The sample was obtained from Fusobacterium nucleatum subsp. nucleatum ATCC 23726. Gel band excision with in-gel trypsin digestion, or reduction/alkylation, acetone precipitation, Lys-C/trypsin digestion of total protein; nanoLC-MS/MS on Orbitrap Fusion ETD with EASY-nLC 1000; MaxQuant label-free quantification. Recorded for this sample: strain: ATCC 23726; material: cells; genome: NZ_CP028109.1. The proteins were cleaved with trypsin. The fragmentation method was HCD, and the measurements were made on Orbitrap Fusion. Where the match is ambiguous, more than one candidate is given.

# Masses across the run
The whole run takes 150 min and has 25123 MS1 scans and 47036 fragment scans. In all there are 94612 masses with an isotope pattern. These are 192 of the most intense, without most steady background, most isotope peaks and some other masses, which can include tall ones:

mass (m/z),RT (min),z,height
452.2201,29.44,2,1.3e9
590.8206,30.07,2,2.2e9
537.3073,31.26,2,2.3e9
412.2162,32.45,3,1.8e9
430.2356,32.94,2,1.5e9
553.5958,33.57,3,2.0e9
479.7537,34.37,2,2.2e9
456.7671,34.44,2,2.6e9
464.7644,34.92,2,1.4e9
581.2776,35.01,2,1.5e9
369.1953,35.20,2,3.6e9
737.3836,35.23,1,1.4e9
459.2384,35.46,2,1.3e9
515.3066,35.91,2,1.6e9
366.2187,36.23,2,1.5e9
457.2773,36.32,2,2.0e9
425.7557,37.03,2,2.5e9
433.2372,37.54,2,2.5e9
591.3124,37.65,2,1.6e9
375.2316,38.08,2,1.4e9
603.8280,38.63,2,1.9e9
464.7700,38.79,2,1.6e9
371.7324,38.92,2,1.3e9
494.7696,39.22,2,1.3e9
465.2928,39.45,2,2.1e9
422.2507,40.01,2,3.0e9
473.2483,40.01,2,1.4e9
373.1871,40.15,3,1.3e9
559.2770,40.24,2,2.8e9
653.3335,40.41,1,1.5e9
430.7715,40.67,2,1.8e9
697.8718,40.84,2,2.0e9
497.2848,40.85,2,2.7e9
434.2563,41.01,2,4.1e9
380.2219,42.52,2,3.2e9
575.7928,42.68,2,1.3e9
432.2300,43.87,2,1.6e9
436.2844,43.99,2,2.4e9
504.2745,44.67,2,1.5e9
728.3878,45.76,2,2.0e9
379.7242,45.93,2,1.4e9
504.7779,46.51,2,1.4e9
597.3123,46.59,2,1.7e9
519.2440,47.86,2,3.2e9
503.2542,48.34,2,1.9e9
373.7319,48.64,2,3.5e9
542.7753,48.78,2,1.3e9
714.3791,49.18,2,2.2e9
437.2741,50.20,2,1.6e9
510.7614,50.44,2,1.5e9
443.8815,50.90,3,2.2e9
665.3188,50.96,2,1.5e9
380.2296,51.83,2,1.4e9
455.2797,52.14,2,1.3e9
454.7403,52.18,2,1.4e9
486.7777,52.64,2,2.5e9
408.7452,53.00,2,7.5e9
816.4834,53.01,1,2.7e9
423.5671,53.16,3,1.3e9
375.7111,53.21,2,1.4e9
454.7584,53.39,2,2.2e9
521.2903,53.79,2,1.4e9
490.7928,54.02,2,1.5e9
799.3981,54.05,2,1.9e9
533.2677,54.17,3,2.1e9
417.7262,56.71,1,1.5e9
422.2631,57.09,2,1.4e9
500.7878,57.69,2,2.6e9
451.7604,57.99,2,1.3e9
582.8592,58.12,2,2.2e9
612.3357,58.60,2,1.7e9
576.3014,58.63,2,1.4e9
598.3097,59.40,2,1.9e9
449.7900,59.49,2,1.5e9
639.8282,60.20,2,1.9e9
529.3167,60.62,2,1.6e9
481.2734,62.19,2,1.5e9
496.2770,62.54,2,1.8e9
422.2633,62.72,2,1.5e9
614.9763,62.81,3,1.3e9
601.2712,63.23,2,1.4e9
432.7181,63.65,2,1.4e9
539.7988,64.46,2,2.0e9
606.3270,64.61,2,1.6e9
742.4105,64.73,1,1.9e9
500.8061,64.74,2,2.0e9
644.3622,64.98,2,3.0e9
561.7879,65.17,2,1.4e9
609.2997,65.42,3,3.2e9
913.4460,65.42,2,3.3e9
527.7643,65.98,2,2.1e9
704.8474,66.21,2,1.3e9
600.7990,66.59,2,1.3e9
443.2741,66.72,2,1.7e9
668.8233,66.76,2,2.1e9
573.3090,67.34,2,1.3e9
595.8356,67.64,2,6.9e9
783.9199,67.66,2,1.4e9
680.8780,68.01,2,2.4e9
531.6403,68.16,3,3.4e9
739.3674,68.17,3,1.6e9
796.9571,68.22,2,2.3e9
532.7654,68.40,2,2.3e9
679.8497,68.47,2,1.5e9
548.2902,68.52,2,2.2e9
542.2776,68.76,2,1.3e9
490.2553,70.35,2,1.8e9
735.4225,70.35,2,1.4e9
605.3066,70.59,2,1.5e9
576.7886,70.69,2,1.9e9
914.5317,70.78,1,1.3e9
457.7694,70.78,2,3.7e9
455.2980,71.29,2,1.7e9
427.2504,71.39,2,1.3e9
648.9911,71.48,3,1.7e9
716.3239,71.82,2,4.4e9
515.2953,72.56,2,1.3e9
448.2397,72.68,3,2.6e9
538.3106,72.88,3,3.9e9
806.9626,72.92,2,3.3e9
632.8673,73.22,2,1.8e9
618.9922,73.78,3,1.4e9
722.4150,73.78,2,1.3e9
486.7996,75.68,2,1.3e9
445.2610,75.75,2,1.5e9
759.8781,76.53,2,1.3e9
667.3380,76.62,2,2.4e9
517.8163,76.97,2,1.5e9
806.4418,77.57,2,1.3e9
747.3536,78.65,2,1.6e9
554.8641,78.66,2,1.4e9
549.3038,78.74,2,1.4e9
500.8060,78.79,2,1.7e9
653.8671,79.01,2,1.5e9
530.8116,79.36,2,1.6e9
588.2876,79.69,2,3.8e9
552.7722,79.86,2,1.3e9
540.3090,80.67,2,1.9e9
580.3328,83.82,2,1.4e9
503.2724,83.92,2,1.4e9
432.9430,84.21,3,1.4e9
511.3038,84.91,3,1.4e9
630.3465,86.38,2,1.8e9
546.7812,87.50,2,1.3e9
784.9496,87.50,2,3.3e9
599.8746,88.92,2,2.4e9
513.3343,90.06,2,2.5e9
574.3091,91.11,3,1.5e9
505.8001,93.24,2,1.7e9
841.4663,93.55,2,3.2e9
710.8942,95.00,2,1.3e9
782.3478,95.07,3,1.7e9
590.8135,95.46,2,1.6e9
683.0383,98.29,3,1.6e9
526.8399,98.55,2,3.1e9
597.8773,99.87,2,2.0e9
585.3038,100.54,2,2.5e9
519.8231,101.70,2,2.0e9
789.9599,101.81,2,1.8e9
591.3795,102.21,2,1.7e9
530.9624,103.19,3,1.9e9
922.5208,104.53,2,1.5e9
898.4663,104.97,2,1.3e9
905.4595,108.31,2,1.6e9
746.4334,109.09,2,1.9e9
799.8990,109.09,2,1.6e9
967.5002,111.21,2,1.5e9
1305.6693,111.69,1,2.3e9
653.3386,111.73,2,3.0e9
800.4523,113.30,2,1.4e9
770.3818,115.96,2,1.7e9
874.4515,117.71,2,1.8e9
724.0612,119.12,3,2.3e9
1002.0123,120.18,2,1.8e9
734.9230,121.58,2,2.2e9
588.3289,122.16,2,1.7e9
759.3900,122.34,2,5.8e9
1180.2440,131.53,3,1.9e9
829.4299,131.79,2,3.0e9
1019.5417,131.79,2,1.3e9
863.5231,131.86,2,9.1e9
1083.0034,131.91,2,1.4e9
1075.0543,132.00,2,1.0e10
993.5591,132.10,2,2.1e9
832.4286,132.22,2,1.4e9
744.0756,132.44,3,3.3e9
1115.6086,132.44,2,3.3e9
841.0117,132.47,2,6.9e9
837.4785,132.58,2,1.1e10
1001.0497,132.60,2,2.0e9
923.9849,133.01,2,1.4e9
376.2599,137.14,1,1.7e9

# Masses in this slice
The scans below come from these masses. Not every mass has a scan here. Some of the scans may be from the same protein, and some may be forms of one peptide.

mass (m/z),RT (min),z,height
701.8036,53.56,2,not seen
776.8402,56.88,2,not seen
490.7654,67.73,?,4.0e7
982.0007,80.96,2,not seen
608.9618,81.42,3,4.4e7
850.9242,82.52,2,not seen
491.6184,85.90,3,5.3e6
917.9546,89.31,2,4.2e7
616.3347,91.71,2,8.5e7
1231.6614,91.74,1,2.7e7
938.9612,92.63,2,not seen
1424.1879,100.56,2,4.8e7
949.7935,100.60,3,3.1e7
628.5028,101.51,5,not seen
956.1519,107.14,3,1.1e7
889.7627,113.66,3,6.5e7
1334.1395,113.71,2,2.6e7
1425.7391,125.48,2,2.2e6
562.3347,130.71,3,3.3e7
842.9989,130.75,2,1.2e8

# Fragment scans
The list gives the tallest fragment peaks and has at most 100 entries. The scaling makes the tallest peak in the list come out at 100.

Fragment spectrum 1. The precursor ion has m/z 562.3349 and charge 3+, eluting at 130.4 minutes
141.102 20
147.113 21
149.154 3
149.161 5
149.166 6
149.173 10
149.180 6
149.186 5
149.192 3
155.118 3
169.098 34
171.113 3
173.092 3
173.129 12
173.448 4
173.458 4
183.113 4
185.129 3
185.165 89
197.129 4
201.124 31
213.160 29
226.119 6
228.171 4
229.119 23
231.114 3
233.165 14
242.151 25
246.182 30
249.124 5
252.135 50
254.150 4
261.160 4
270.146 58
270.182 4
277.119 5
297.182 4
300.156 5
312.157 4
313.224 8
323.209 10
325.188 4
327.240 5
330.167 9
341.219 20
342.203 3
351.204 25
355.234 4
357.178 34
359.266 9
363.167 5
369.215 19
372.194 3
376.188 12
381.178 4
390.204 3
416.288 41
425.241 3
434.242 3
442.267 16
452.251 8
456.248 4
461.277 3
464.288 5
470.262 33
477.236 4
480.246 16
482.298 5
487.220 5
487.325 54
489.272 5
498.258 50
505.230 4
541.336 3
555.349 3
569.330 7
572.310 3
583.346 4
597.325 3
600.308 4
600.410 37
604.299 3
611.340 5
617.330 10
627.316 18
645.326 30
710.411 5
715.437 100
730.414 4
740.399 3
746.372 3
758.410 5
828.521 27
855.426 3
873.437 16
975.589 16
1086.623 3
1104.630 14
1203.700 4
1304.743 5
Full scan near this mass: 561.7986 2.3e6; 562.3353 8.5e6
Leading candidate: IVPATVEFIDIAGLVK
Match confidence: 99%
From: Ribosome-binding ATPase YchF (ychF, D5RB30)
Fragment ions:
715.437 y7
185.165 a2
270.146 int(PAT)
487.325 y5
498.258 int(PATVE)
252.135 int(PAT-H2O)
416.288 y4
600.410 y6
357.178 int(DIAG)
645.326 int(PATVEF)
246.182 y2
213.160 b2
828.521 y8
242.151 int(IAG)
147.113 y1
341.219 int(AGLV)
369.215 int(VPAT)
975.589 y9
1104.630 y10
376.188 int(VEF)
330.167 int(TVE)
359.266 y3
300.156 int(DIA)
710.411 b7
1304.743 y12
482.298 b5
464.288 b5-H2O
489.272 int(VEFI)
477.236 int(TVEF)
355.234 int(IAGL)
270.182 int(GLV)
505.230 int(EFID)
228.171 y2-H2O
1203.700 y11
312.157 int(TVE-H2O)
1086.623 y10-H2O
390.204 int(EFI)
372.194 int(EFI-H2O)
342.203 int(IDI)

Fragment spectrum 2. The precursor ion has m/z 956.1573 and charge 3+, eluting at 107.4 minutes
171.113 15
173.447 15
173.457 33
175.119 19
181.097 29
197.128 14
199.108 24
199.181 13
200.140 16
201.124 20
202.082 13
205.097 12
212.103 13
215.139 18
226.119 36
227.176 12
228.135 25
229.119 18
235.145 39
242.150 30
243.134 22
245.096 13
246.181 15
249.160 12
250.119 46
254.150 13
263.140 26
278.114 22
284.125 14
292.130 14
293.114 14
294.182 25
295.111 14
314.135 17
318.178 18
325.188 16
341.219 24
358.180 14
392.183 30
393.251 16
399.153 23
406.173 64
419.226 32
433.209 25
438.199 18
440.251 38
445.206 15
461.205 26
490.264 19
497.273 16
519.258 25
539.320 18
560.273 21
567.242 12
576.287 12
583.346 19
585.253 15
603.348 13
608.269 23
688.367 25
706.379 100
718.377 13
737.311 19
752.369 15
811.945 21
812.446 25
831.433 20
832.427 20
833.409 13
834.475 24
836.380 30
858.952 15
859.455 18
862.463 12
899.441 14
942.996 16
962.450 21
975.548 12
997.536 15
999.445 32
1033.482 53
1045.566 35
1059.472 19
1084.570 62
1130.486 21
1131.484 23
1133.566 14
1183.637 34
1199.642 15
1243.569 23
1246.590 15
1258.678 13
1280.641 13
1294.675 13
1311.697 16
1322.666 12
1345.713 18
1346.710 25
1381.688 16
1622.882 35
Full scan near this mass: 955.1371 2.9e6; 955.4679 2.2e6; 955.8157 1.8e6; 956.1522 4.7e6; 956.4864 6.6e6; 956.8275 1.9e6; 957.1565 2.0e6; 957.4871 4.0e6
Leading candidate: NYQLLTLKPM(ox)IFAANVAEDDLATGNK
Match confidence: 90%
From: Ribosome-binding ATPase YchF (ychF, D5RB30)
Fragment ions:
406.173 b3
1033.482 y10
250.119 a2
419.226 y4
519.258 b4
278.114 b2
962.450 y9
490.264 y5
318.178 y3
859.455 b15-NH3²⁺
1246.590 y12
718.377 y7
833.409 y8
603.348 y6
Looks chimeric with: DSNKYEVYMLPTLQVSYKPTDFVK (3+), giving y2 246.181, y3 393.251, b4 445.206, b5 608.269, y6 706.379, b6 737.311, y7 834.475, b7 836.380, y8 997.536, b8 999.445, y9 1084.570, b9 1130.486, y10 1183.637, b10 1243.569, y11 1311.697, y14 1622.882

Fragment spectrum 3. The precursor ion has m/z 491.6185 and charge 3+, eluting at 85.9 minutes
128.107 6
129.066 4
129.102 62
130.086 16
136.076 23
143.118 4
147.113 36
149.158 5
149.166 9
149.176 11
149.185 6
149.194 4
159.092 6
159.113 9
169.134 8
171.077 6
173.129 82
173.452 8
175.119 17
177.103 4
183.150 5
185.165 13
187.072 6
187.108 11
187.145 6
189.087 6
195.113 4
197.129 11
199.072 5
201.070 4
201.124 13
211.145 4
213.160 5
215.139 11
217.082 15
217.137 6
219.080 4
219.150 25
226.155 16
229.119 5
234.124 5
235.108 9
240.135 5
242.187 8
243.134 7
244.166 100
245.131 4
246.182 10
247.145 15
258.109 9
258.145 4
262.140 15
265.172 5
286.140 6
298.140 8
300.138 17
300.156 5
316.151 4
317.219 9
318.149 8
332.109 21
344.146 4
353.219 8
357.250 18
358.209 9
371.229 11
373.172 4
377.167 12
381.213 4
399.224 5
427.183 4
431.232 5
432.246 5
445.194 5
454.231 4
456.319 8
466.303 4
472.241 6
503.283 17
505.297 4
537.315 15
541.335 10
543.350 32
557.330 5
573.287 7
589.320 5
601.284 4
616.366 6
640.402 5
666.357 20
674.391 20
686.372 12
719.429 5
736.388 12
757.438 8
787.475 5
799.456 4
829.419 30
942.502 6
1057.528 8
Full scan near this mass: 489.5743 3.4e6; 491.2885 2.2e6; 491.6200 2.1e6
Leading candidate: IKESVELMSVLPK
Match confidence: 99%
From: Ribosome-binding ATPase YchF (ychF, D5RB30)
Fragment ions:
244.166 y2
129.102 y1-H2O
147.113 y1
543.350 y5
674.391 y6
357.250 y3
300.138 int(MSV-H2O)
130.086 y1-NH3
226.155 y2-H2O
686.372 b6
371.229 b3
318.149 int(MSV)
353.219 b3-H2O
242.187 b2
298.140 int(ESV-H2O)
456.319 y4
445.194 int(ESVE)
787.475 y7
431.232 int(LMSV)
557.330 b5
799.456 b7
316.151 int(ESV)

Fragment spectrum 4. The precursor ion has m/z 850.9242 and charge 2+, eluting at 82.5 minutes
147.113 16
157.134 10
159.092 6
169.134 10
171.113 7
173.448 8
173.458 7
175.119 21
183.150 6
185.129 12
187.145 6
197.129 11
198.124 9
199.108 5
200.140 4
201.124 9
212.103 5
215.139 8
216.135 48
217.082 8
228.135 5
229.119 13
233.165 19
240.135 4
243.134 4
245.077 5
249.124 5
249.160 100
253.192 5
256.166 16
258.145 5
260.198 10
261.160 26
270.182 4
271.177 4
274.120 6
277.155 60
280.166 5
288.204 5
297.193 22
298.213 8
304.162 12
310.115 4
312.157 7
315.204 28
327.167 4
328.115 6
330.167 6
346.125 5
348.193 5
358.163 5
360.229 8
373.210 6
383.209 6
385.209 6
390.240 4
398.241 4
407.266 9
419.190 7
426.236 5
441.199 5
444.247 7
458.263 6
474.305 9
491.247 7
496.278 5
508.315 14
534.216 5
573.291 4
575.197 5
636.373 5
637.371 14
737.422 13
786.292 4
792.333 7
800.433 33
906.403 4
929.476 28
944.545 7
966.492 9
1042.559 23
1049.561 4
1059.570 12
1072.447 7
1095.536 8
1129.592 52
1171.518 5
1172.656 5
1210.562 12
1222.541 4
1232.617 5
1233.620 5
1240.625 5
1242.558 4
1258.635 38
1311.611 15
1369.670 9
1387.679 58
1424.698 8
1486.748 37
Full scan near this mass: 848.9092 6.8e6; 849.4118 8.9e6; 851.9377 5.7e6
Leading candidate: IYLTDENDTQTFLK
Match confidence: 99%
From: Iron-sulfur cluster carrier protein (HMPREF0397_1077, D5RCZ2)
Fragment ions:
249.160 a2
277.155 b2
147.113 y1
1311.611 y11
508.315 y4
737.422 y6
1210.562 y10
260.198 y2
407.266 y3
966.492 y8
1095.536 y9
1424.698 y12
312.157 int(LTD-H2O)
330.167 int(LTD)
328.115 int(TDE-H2O)
636.373 y5
346.125 int(TDE)
390.240 b3

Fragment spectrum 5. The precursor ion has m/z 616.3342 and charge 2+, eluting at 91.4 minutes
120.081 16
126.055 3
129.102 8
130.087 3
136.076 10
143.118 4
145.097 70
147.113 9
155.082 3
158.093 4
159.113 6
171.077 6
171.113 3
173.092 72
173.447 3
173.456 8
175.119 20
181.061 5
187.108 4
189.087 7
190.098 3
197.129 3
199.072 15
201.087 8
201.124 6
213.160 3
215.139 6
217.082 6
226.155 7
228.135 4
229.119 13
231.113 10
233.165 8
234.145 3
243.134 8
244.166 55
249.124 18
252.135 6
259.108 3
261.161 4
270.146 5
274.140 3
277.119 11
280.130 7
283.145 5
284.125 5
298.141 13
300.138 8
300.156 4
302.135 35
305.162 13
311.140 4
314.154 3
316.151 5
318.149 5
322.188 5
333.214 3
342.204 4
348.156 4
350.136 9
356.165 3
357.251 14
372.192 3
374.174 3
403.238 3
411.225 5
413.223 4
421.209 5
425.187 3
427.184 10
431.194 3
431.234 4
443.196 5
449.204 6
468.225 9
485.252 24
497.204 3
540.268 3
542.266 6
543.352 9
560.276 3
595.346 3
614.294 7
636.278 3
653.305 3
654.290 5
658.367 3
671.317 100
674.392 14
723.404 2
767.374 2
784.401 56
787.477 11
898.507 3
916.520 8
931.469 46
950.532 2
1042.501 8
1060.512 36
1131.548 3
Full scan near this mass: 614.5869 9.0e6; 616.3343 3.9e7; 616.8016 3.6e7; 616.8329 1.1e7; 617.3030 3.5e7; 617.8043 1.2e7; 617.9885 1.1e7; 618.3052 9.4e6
Relative to scan 3, the neutral mass is about 241.18 Da lighter. Shared peaks include scan 3's y1, y2, y3, y5, y6 and y7. Shifted by that mass: scan 3's b5 to 316.151 (b3 here).
Leading candidate: ESVELMSVLPK
Match confidence: 99%
From: Ribosome-binding ATPase YchF (ychF, D5RB30)
Fragment ions:
244.166 y2
199.072 b2-H2O
674.392 y6
357.251 y3
298.141 b3-H2O
787.477 y7
427.184 b4-H2O
147.113 y1
543.352 y5
129.102 y1-H2O
300.138 int(MSV-H2O)
916.520 y8
189.087 a2
226.155 y2-H2O
217.082 b2
318.149 int(MSV)
316.151 b3
342.204 int(VEL)
431.234 int(LMSV)
374.174 int(ELM)
540.268 b5-H2O
356.165 int(ELM-H2O)
898.507 y8-H2O
130.087 y1-NH3
Looks chimeric with: TAEFIGEYFR (2+), giving b2 173.092, y1 175.119, b3 302.135, y2 322.188, b4 449.204, y3 485.252, y4 614.294, y5 671.317, y6 784.401, y7 931.469, y8 1060.512, y9 1131.548

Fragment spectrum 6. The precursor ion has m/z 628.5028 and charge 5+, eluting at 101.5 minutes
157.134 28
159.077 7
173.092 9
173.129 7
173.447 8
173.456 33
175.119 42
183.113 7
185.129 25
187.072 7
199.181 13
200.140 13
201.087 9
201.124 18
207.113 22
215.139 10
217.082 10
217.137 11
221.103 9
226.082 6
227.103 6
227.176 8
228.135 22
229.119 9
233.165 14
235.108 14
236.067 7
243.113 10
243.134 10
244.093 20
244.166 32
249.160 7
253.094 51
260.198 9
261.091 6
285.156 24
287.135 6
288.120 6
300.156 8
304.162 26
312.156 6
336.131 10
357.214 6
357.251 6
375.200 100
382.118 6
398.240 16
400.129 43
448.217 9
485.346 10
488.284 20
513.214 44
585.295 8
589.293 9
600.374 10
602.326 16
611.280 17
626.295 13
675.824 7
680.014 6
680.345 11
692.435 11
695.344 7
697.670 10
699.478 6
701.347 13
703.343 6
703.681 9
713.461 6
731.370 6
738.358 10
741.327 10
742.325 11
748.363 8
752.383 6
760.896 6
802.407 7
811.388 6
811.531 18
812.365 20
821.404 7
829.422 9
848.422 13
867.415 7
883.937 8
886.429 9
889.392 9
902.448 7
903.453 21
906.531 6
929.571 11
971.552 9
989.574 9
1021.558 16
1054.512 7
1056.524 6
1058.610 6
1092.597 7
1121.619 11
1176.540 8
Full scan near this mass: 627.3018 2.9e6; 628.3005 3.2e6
Leading candidate: unidentified

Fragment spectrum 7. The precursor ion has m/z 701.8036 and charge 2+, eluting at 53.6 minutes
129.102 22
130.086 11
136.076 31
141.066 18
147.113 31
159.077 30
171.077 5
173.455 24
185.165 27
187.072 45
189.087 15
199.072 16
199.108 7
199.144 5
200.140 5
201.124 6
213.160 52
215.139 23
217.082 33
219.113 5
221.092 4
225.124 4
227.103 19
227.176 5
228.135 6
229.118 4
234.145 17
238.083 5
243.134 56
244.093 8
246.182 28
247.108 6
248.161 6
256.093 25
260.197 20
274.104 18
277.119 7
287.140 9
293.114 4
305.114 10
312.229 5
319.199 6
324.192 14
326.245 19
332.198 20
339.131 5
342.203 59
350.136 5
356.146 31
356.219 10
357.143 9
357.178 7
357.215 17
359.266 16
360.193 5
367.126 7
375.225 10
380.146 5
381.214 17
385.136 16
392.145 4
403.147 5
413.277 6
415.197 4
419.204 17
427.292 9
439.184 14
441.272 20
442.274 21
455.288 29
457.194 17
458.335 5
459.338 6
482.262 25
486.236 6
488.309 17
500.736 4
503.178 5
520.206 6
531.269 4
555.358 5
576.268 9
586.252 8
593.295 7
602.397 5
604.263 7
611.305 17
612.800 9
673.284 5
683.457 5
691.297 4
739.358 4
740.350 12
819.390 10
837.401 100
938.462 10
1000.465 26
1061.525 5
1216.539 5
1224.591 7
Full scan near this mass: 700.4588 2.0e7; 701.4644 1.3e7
Leading candidate: GESEYPEETFSK
Match confidence: 99%
From: Iron-sulfur cluster carrier protein (HMPREF0397_1077, D5RCZ2)
Fragment ions:
837.401 y7
187.072 b2
136.076 imm. Y
147.113 y1
356.146 int(PEE)
159.077 a2
1000.465 y8
482.262 y4
256.093 b3-H2O
129.102 y1-H2O
274.104 b3
611.305 y5
234.145 y2
381.214 y3
419.204 y7²⁺
457.194 int(PEET)
385.136 b4-H2O
740.350 y6
130.086 y1-NH3
819.390 y7-H2O
604.263 int(PEETF)
593.295 y5-H2O
403.147 b4
380.146 int(SEY)
1216.539 y10
500.736 y8²⁺
691.297 int(PEETFS)

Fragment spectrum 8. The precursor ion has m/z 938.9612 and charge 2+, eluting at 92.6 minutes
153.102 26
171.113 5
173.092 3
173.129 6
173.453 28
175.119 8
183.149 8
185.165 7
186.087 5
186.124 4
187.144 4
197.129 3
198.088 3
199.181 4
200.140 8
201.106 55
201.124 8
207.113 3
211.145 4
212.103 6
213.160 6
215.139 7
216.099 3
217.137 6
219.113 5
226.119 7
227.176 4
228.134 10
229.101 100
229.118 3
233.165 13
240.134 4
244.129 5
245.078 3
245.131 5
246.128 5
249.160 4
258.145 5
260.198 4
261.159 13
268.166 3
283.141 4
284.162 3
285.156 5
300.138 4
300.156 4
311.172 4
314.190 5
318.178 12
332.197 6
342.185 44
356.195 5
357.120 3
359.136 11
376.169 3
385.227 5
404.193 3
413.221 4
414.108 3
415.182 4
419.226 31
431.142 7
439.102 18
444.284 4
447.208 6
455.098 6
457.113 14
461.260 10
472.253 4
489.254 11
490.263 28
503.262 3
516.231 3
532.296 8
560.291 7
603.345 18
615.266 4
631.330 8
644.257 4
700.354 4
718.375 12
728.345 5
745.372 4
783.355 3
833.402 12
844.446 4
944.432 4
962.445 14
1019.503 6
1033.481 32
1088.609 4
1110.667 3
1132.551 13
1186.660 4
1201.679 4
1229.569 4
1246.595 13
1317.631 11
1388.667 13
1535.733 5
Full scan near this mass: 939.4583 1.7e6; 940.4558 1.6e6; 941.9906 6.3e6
Against scan 2, the neutral mass is about 989.54 Da lighter. Shared peaks include that scan's y4, y5, y6, y7, y8, y9, y10 and y12.
Leading candidate: PMIFAANVAEDDLATGNK
Match confidence: 99%
From: Ribosome-binding ATPase YchF (ychF, D5RB30)
Fragment ions:
229.101 b2
201.106 a2
342.185 b3
1033.481 y10
419.226 y4
490.263 y5
603.345 y6
962.445 y9
261.159 y2
1246.595 y12
1388.667 y14
1132.551 y11
833.402 y8
318.178 y3
718.375 y7
489.254 b4
1317.631 y13
461.260 a4
201.124 int(DL-CO)
532.296 a5
631.330 b6
431.142 int(AEDD)
560.291 b5
217.137 int(MI-CO)
332.197 int(IFA)
1535.733 y15
728.345 b7-NH3
245.131 int(MI)
244.129 y2-NH3
219.113 int(FA)
171.113 int(VA)
285.156 int(ANV)
356.195 int(AANV)
186.087 int(AN)
314.190 a3
415.182 int(VAED)
844.446 b8
472.253 y5-H2O
300.156 int(VAE)
1229.569 y12-NH3
745.372 b7
944.432 y9-H2O
229.118 int(DL)
173.092 int(AT)
245.078 int(ED)
404.193 int(FAAN)

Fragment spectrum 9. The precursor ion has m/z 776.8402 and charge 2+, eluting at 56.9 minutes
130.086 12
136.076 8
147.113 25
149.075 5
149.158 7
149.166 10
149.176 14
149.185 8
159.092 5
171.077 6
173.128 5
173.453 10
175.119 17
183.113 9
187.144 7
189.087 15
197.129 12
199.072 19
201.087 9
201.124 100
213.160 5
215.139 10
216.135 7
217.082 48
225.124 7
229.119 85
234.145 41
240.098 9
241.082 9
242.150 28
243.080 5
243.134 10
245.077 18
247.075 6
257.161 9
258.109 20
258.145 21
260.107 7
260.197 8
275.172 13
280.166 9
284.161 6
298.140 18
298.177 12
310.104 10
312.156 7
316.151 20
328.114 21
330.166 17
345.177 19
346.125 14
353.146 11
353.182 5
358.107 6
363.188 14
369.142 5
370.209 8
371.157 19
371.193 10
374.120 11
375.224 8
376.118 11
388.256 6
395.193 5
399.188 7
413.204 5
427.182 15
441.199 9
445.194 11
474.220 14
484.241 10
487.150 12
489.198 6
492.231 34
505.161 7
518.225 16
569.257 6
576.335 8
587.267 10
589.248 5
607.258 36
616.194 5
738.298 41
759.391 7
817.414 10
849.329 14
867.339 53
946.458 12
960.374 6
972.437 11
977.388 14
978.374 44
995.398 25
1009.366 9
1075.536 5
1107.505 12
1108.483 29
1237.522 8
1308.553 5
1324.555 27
Leading candidate: VESELQEMDEESK
Match confidence: 99%
From: Ribosome-binding ATPase YchF (ychF, D5RB30)
Fragment ions:
201.124 a2
229.119 b2
867.339 y7
217.082 int(ES)
978.374 y8-NH3
234.145 y2
738.298 y6
607.258 y5
492.231 y4
1108.483 y9
242.150 int(LQ)
1324.555 y11
995.398 y8
147.113 y1
328.114 int(ESE-H2O)
316.151 b3
258.109 int(QE)
199.072 int(ES-H2O)
345.177 y3-H2O
245.077 int(DE)
298.140 b3-H2O
330.166 int(SEL)
189.087 int(ES-CO)
427.182 b4-H2O
346.125 int(ESE)
849.329 y7-H2O
474.220 y4-H2O
363.188 y3
977.388 y8-H2O
130.086 y1-NH3
374.120 int(DEE)
445.194 b4
376.118 int(EMD)
215.139 int(EL-CO)
243.134 int(EL)
371.193 int(ELQ)
240.098 int(QE-H2O)
1237.522 y10
505.161 int(EMDE)
216.135 y2-H2O
225.124 int(EL-H2O)
312.156 int(SEL-H2O)
489.198 y8-H2O²⁺
358.107 int(EMD-H2O)
247.075 int(MD)
353.182 int(ELQ-H2O)
589.248 y5-H2O

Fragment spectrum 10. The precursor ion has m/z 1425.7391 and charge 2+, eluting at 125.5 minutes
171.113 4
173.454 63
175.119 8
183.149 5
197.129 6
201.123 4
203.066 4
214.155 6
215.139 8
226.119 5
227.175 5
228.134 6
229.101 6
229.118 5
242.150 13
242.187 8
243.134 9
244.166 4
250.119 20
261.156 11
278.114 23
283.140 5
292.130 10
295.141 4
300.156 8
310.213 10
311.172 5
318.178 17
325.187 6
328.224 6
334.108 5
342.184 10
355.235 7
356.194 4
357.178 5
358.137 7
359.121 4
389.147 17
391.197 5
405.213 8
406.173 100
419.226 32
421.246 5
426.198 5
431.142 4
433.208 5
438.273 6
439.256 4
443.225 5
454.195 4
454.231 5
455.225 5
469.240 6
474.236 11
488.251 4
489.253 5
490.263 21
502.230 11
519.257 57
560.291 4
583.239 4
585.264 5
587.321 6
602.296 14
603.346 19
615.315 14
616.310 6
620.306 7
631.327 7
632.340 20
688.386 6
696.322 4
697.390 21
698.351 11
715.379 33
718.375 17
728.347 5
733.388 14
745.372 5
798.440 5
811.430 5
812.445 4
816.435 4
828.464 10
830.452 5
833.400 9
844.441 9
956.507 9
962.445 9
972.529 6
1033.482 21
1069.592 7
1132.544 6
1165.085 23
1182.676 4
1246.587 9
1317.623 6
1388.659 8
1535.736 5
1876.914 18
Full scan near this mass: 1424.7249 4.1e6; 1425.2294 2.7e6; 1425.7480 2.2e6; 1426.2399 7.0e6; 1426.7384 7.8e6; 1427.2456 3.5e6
Compared with scan 2, the neutral mass is about 15.99 Da lighter. Shared peaks include scan 2's y4, y5, y6, y7, y8, y9, y10 and y12.
Leading candidate: NYQLLTLKPMIFAANVAEDDLATGNK
Match confidence: 99%
From: Ribosome-binding ATPase YchF (ychF, D5RB30)
Fragment ions:
406.173 b3
519.257 b4
715.379 b6-H2O
419.226 y4
278.114 b2
490.263 y5
1033.482 y10
250.119 a2
632.340 b5
603.346 y6
1876.914 y18
718.375 y7
318.178 y3
389.147 b3-NH3
733.388 b6
615.315 b5-NH3
242.150 int(QL)
502.230 b4-NH3
261.156 y2
292.130 int(YQ)
828.464 b7-H2O
342.184 int(PMI)
310.213 int(LLT-H2O)
833.400 y8
962.445 y9
1246.587 y12
215.139 int(LT)
300.156 int(VAE)
1388.659 y14
405.213 int(YQL)
242.187 int(LK)
355.235 int(QLL)
631.327 int(PMIFAA)
197.129 int(LT-H2O)
328.224 int(LLT)
229.101 int(PM)
1132.544 y11
214.155 int(QL-CO)
1317.623 y13
1535.736 y15
489.253 int(PMIF)
227.175 int(LL)
229.118 int(DL)
201.123 int(DL-CO)
356.194 int(AANV)
560.291 int(PMIFA)
171.113 int(VA)
431.142 int(AEDD)

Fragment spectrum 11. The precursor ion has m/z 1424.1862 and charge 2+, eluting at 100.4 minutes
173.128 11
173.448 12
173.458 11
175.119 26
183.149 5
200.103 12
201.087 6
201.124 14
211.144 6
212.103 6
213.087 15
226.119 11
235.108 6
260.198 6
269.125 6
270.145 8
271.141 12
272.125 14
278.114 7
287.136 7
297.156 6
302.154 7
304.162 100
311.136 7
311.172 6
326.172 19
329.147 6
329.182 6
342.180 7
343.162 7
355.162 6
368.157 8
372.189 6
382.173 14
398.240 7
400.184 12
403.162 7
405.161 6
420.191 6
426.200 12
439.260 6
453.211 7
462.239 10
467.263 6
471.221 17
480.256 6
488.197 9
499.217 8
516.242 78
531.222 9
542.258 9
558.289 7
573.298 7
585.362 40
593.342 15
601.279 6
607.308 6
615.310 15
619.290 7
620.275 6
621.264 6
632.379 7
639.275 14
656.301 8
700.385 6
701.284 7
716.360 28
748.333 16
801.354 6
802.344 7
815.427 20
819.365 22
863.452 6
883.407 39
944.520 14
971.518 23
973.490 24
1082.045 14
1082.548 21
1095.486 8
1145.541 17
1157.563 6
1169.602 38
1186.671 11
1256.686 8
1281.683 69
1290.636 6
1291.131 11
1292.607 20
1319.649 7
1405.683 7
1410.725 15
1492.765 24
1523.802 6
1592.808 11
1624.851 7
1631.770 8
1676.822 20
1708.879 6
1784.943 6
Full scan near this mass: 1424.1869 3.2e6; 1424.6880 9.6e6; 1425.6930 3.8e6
Leading candidate: AGAAEAANYPFC(cam)TIEPNVGVVTVPDER
Match confidence: 99%
From: Ribosome-binding ATPase YchF (ychF, D5RB30)
Fragment ions:
304.162 y2
516.242 y4
1281.683 y12
716.360 y6
175.119 y1
971.518 y9
819.365 b9
815.427 y7
471.221 b6
748.333 int(PFC(cam)TIE)
213.087 int(PD)
1410.725 y13
615.310 y5
272.125 int(AAE)
201.124 int(VT)
382.173 b5-H2O
639.275 b8-NH3
271.141 b4
400.184 b5
200.103 b3
173.128 int(VT-CO)
542.258 b7
499.217 y4-NH3
656.301 b8
343.162 int(AAEA)
802.344 b9-NH3
287.136 y2-NH3
453.211 b6-H2O
278.114 int(NY)
1624.851 y15
619.290 int(PFC(cam)TI)
201.087 int(AE)
405.161 int(PFC(cam))
311.172 int(PNV)
420.191 int(AANY)
801.354 b9-H2O
329.147 int(GAAE)
372.189 a5
212.103 int(PN)
1523.802 y14
467.263 int(PNVGV)

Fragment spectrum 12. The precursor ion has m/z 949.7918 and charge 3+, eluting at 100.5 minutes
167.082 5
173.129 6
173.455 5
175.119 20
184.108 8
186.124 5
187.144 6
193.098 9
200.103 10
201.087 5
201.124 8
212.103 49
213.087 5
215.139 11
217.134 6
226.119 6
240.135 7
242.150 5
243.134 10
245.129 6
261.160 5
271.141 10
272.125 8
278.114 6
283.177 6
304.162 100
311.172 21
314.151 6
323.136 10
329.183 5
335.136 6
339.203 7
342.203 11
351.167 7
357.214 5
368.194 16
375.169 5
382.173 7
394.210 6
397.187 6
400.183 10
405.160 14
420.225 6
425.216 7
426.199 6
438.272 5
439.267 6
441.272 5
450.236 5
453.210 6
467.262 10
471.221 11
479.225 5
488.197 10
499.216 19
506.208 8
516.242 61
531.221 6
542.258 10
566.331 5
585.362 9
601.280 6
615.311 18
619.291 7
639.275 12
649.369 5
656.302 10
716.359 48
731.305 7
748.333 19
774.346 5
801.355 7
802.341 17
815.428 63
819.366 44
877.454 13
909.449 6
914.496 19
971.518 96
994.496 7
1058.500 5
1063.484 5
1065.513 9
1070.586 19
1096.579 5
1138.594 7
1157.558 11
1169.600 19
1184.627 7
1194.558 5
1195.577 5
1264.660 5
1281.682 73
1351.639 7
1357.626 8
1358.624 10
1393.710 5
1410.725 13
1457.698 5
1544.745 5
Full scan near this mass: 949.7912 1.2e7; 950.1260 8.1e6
Same neutral mass as scan 11, in a different charge state and at about the same time. The peaks in common include that scan's y2, y4, y5, y6, y7, y9, y12 and y13.
Leading candidate: AGAAEAANYPFC(cam)TIEPNVGVVTVPDER
Match confidence: 99%
From: Ribosome-binding ATPase YchF (ychF, D5RB30)
Fragment ions:
304.162 y2
971.518 y9
1281.682 y12
815.428 y7
516.242 y4
212.103 int(PN)
716.359 y6
819.366 b9
311.172 int(PNV)
175.119 y1
1070.586 y10
499.216 y4-NH3
914.496 y8
748.333 int(PFC(cam)TIE)
615.311 y5
802.341 b9-NH3
368.194 int(PNVG)
405.160 int(PFC(cam))
1410.725 y13
639.275 b8-NH3
471.221 b6
215.139 int(TI)
656.302 b8
200.103 b3
542.258 b7
243.134 int(IE)
467.262 int(PNVGV)
271.141 b4
400.183 b5
506.208 int(PFC(cam)T)
201.124 int(VT)
272.125 int(AAE)
184.108 int(PN-CO)
1184.627 y11
382.173 b5-H2O
1351.639 y25-NH3²⁺
801.355 b9-H2O
619.291 int(PFC(cam)TI)
245.129 int(PF)
278.114 int(NY)
453.210 b6-H2O
173.129 int(VT-CO)
217.134 int(PF-CO)
187.144 int(TI-CO)
201.087 int(AE)
566.331 int(PNVGVV)
1264.660 y12-NH3
1393.710 y13-NH3
1063.484 b11
357.214 int(GVVT)
213.087 int(PD)
375.169 int(NYP)

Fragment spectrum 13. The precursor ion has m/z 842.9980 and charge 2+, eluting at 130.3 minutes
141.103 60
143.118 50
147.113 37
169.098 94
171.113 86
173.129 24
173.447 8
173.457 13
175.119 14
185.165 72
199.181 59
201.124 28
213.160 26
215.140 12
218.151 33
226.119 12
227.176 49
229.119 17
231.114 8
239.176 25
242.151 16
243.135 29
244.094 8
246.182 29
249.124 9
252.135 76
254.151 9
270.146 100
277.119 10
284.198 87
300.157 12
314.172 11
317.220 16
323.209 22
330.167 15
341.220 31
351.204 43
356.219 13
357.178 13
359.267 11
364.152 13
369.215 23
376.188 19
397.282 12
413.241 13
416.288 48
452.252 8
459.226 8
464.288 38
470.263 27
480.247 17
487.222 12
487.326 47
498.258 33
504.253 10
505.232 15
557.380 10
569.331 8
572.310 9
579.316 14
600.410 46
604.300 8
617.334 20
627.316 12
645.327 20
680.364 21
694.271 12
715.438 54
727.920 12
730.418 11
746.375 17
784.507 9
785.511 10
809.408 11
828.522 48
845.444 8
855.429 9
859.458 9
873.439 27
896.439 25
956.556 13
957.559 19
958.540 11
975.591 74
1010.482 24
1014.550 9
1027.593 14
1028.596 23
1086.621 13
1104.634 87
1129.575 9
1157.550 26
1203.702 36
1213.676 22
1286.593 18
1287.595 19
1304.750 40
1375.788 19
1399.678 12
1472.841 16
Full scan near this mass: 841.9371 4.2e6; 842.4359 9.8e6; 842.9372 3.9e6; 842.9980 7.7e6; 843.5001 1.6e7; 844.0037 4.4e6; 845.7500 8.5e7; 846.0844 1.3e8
The same neutral mass as scan 1, at another charge and at about the same time. Recurring here: that scan's y5, y6, y7, y8, y9, y10, y11 and y12.
Leading candidate: IVPATVEFIDIAGLVK
Match confidence: 99%
From: Ribosome-binding ATPase YchF (ychF, D5RB30)
Fragment ions:
270.146 int(PAT)
1104.634 y10
252.135 int(PAT-H2O)
975.591 y9
185.165 a2
715.438 y7
416.288 y4
828.522 y8
487.326 y5
600.410 y6
1304.750 y12
464.288 b5-H2O
147.113 y1
1203.702 y11
498.258 int(PATVE)
341.220 int(AGLV)
246.182 y2
213.160 b2
369.215 int(VPAT)
645.327 int(PATVEF)
376.188 int(VEF)
1375.788 y13
1472.841 y14
242.151 int(IAG)
505.232 int(EFID)
330.167 int(TVE)
413.241 int(IDIA)
357.178 int(DIAG)
1086.621 y10-H2O
727.920 y14-H2O²⁺
300.157 int(DIA)
359.267 y3
Looks chimeric with: LLDQGQAGDNIGVLLR (2+), giving y1 175.119, b2 227.176, b4 470.263, y5 557.380, y7 784.507, y9 956.556, y10 1027.593

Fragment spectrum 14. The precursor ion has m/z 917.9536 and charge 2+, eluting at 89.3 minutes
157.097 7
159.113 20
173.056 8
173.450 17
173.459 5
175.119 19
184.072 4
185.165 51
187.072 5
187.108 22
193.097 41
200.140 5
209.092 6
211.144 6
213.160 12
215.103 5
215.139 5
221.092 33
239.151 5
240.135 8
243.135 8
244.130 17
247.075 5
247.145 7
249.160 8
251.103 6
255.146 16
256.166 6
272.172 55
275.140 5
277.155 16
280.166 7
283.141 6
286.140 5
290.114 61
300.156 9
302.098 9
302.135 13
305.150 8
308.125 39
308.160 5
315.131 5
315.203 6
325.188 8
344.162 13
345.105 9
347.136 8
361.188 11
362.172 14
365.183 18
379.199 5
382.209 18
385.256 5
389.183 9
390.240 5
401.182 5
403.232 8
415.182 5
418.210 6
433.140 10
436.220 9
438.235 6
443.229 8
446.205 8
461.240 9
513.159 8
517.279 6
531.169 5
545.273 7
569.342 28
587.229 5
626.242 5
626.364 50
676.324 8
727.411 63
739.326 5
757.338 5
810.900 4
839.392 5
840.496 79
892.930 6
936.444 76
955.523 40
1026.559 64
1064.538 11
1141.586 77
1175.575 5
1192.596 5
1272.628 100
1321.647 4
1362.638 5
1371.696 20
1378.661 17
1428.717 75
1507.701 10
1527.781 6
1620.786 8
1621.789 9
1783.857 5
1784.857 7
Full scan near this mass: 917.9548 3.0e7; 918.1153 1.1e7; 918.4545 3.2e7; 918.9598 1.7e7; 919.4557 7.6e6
Leading candidate: GYSVGVMDADITGPSIPR
Match confidence: 99%
From: Iron-sulfur cluster carrier protein (HMPREF0397_1077, D5RCZ2)
Fragment ions:
1272.628 y12
840.496 y8
1141.586 y11
1428.717 y14
1026.559 y10
727.411 y7
290.114 b3-H2O
272.172 y2
626.364 y6
193.097 a2
955.523 y9
308.125 b3
221.092 b2
569.342 y5
187.108 int(SV)
1371.696 y13
159.113 int(SV-CO)
175.119 y1
244.130 int(SVG)
255.146 y2-NH3
433.140 int(MDAD)
389.183 b4-H2O
302.098 int(DAD)
300.156 int(ADI)
446.205 b5-H2O
545.273 b6-H2O
157.097 int(VG)
251.103 int(YS)
256.166 int(VGV)
211.144 int(IP)
1527.781 y15
415.182 int(DADI)
385.256 y3
187.072 int(DA)
247.075 int(MD)
215.139 int(IT)

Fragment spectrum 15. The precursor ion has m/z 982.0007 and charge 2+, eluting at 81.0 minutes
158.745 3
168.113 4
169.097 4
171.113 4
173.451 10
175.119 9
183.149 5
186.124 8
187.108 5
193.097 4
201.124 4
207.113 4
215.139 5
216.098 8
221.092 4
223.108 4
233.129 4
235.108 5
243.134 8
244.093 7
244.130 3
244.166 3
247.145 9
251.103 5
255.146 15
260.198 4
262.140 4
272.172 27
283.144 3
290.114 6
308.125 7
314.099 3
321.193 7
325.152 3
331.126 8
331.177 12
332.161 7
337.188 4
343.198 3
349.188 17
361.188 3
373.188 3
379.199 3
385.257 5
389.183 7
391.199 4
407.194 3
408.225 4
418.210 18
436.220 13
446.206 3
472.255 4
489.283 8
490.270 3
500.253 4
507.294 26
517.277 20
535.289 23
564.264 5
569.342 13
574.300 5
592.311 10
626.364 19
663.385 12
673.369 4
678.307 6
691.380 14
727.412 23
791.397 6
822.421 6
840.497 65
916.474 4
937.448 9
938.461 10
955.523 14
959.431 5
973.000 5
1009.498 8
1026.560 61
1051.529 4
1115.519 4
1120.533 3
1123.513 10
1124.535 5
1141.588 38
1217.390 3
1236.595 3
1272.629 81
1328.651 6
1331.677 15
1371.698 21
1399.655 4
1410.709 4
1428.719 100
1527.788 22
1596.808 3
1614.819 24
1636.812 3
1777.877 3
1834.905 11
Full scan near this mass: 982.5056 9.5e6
Against scan 14, this peptide measures about 128.09 Da heavier. The peaks in common include that scan's y8, y9, y10, y11, y12, y13, y14 and y15. Moved by the same mass: that scan's b2 to 349.188 (b3 here), b3 to 436.220 (b4 here).
Leading candidate: KGYSVGVMDADITGPSIPR
Match confidence: 99%
From: Iron-sulfur cluster carrier protein (HMPREF0397_1077, D5RCZ2)
Fragment ions:
1428.719 y14
1272.629 y12
840.497 y8
1026.560 y10
1141.588 y11
272.172 y2
507.294 a5
1614.819 y16
535.289 b5
727.412 y7
1527.788 y15
1371.698 y13
517.277 b5-H2O
626.364 y6
418.210 b4-H2O
349.188 b3
255.146 y2-NH3
955.523 y9
691.380 b7
569.342 y5
436.220 b4
663.385 a7
331.177 b3-H2O
1834.905 y18
592.311 b6
1123.513 b11
175.119 y1
937.448 b9
186.124 b2
332.161 b3-NH3
321.193 a3
308.125 int(GYS)
290.114 int(GYS-H2O)
822.421 b8
215.139 int(IT)
251.103 int(YS)
385.257 y3
973.000 precursor-H2O²⁺
187.108 int(SV)
574.300 b6-H2O
223.108 int(YS-CO)
673.369 b7-H2O
221.092 int(GY)
169.097 b2-NH3
168.113 b2-H2O
193.097 int(GY-CO)
408.225 a4
201.124 int(SI)
1410.709 y14-H2O
1777.877 y17
244.130 int(SVG)
343.198 int(SVGV)
1236.595 b12
1596.808 y16-H2O
407.194 int(GYSV)

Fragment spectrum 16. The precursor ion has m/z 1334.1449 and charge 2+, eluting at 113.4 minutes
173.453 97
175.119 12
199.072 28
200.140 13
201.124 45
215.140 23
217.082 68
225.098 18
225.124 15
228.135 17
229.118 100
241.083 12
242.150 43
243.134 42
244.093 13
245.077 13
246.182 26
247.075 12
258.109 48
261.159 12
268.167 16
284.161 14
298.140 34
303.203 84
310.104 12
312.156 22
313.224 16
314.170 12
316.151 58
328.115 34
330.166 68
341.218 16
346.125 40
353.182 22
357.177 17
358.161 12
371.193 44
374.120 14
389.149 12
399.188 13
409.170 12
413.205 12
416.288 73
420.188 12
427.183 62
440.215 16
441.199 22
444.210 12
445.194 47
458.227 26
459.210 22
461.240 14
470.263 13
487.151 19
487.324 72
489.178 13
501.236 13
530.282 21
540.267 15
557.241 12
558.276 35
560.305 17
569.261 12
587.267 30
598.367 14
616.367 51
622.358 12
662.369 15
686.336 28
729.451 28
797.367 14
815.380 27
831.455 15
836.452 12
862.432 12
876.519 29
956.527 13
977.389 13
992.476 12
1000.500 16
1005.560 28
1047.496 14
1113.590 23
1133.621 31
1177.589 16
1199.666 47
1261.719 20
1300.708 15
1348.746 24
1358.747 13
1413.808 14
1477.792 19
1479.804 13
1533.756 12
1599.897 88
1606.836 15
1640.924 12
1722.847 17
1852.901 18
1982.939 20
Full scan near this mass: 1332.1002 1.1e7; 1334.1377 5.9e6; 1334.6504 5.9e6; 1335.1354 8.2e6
Against scan 9, the neutral mass is about 1114.61 Da heavier. The peaks in common include scan 9's b2, b3 and b4. Moved by the same mass: that scan's y1 to 1261.719 (y11 here), y2 to 1348.746 (y12 here), y3 to 1477.792 (y13 here), y4 to 1606.836 (y14 here), y6 to 1852.901 (y16 here).
Leading candidate: VESELQEMDEESKQEFLEALGVK
Match confidence: 99%
From: Ribosome-binding ATPase YchF (ychF, D5RB30)
Fragment ions:
229.118 b2
303.203 y3
416.288 y4
487.324 y5
427.183 b4-H2O
316.151 b3
616.367 y6
445.194 b4
201.124 a2
371.193 int(ELQ)
242.150 int(ALG)
346.125 int(ESE)
558.276 b5
328.115 int(ESE-H2O)
298.140 b3-H2O
1133.621 y10
876.519 y8
729.451 y7
686.336 b6
1005.560 y9
815.380 b7
246.182 y2
1348.746 y12
353.182 int(ELQ-H2O)
459.210 int(ESEL)
530.282 a5
1261.719 y11
1477.792 y13
1852.901 y16
341.218 int(ALGV)
1606.836 y14
540.267 b5-H2O
797.367 b7-H2O
374.120 int(DEE)
461.240 int(FLEA)
622.358 y11-H2O²⁺
314.170 int(LEA)
389.149 int(QEM)
Looks chimeric with: IESQEGLDNFDEILAESDGIM(ox)VAR (2+), giving y1 175.119, b2 243.134, b3 330.166, b4 458.227, b5 587.267, y6 662.369, y11 1177.589

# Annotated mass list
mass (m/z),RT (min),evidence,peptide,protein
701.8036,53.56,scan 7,GESEYPEETFSK,Iron-sulfur cluster carrier protein (D5RCZ2)
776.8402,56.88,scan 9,VESELQEMDEESK,ychF
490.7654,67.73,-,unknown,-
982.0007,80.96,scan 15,KGYSVGVMDADITGPSIPR,Iron-sulfur cluster carrier protein (D5RCZ2)
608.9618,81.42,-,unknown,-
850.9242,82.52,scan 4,IYLTDENDTQTFLK,Iron-sulfur cluster carrier protein (D5RCZ2)
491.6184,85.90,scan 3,IKESVELMSVLPK,ychF
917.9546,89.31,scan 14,GYSVGVMDADITGPSIPR,Iron-sulfur cluster carrier protein (D5RCZ2)
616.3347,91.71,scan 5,ESVELMSVLPK,ychF
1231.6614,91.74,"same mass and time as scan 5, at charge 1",ESVELMSVLPK,ychF
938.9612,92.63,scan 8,PMIFAANVAEDDLATGNK,ychF
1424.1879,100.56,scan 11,AGAAEAANYPFC(cam)TIEPNVGVVTVPDER,ychF
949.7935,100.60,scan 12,AGAAEAANYPFC(cam)TIEPNVGVVTVPDER,ychF
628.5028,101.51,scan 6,unknown,-
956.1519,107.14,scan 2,NYQLLTLKPM(ox)IFAANVAEDDLATGNK,ychF
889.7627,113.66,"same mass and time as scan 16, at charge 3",VESELQEMDEESKQEFLEALGVK,ychF
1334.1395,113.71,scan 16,VESELQEMDEESKQEFLEALGVK,ychF
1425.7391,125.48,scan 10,NYQLLTLKPMIFAANVAEDDLATGNK,ychF
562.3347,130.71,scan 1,IVPATVEFIDIAGLVK,ychF
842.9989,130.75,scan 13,IVPATVEFIDIAGLVK,ychF

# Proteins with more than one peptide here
- Scans 1, 2, 3, 5, 8, 9, 10, 11, 12, 13 and 16: 8 peptides of Ribosome-binding ATPase YchF (ychF, D5RB30). These scans cover residues 24-50, 63-78, 155-167, 193-218 and 241-263 of its 364 residues.
- Scans 4, 7, 14 and 15: 4 peptides of Iron-sulfur cluster carrier protein (HMPREF0397_1077, D5RCZ2). These scans cover residues 44-62, 199-212 and 234-245 of its 257 residues.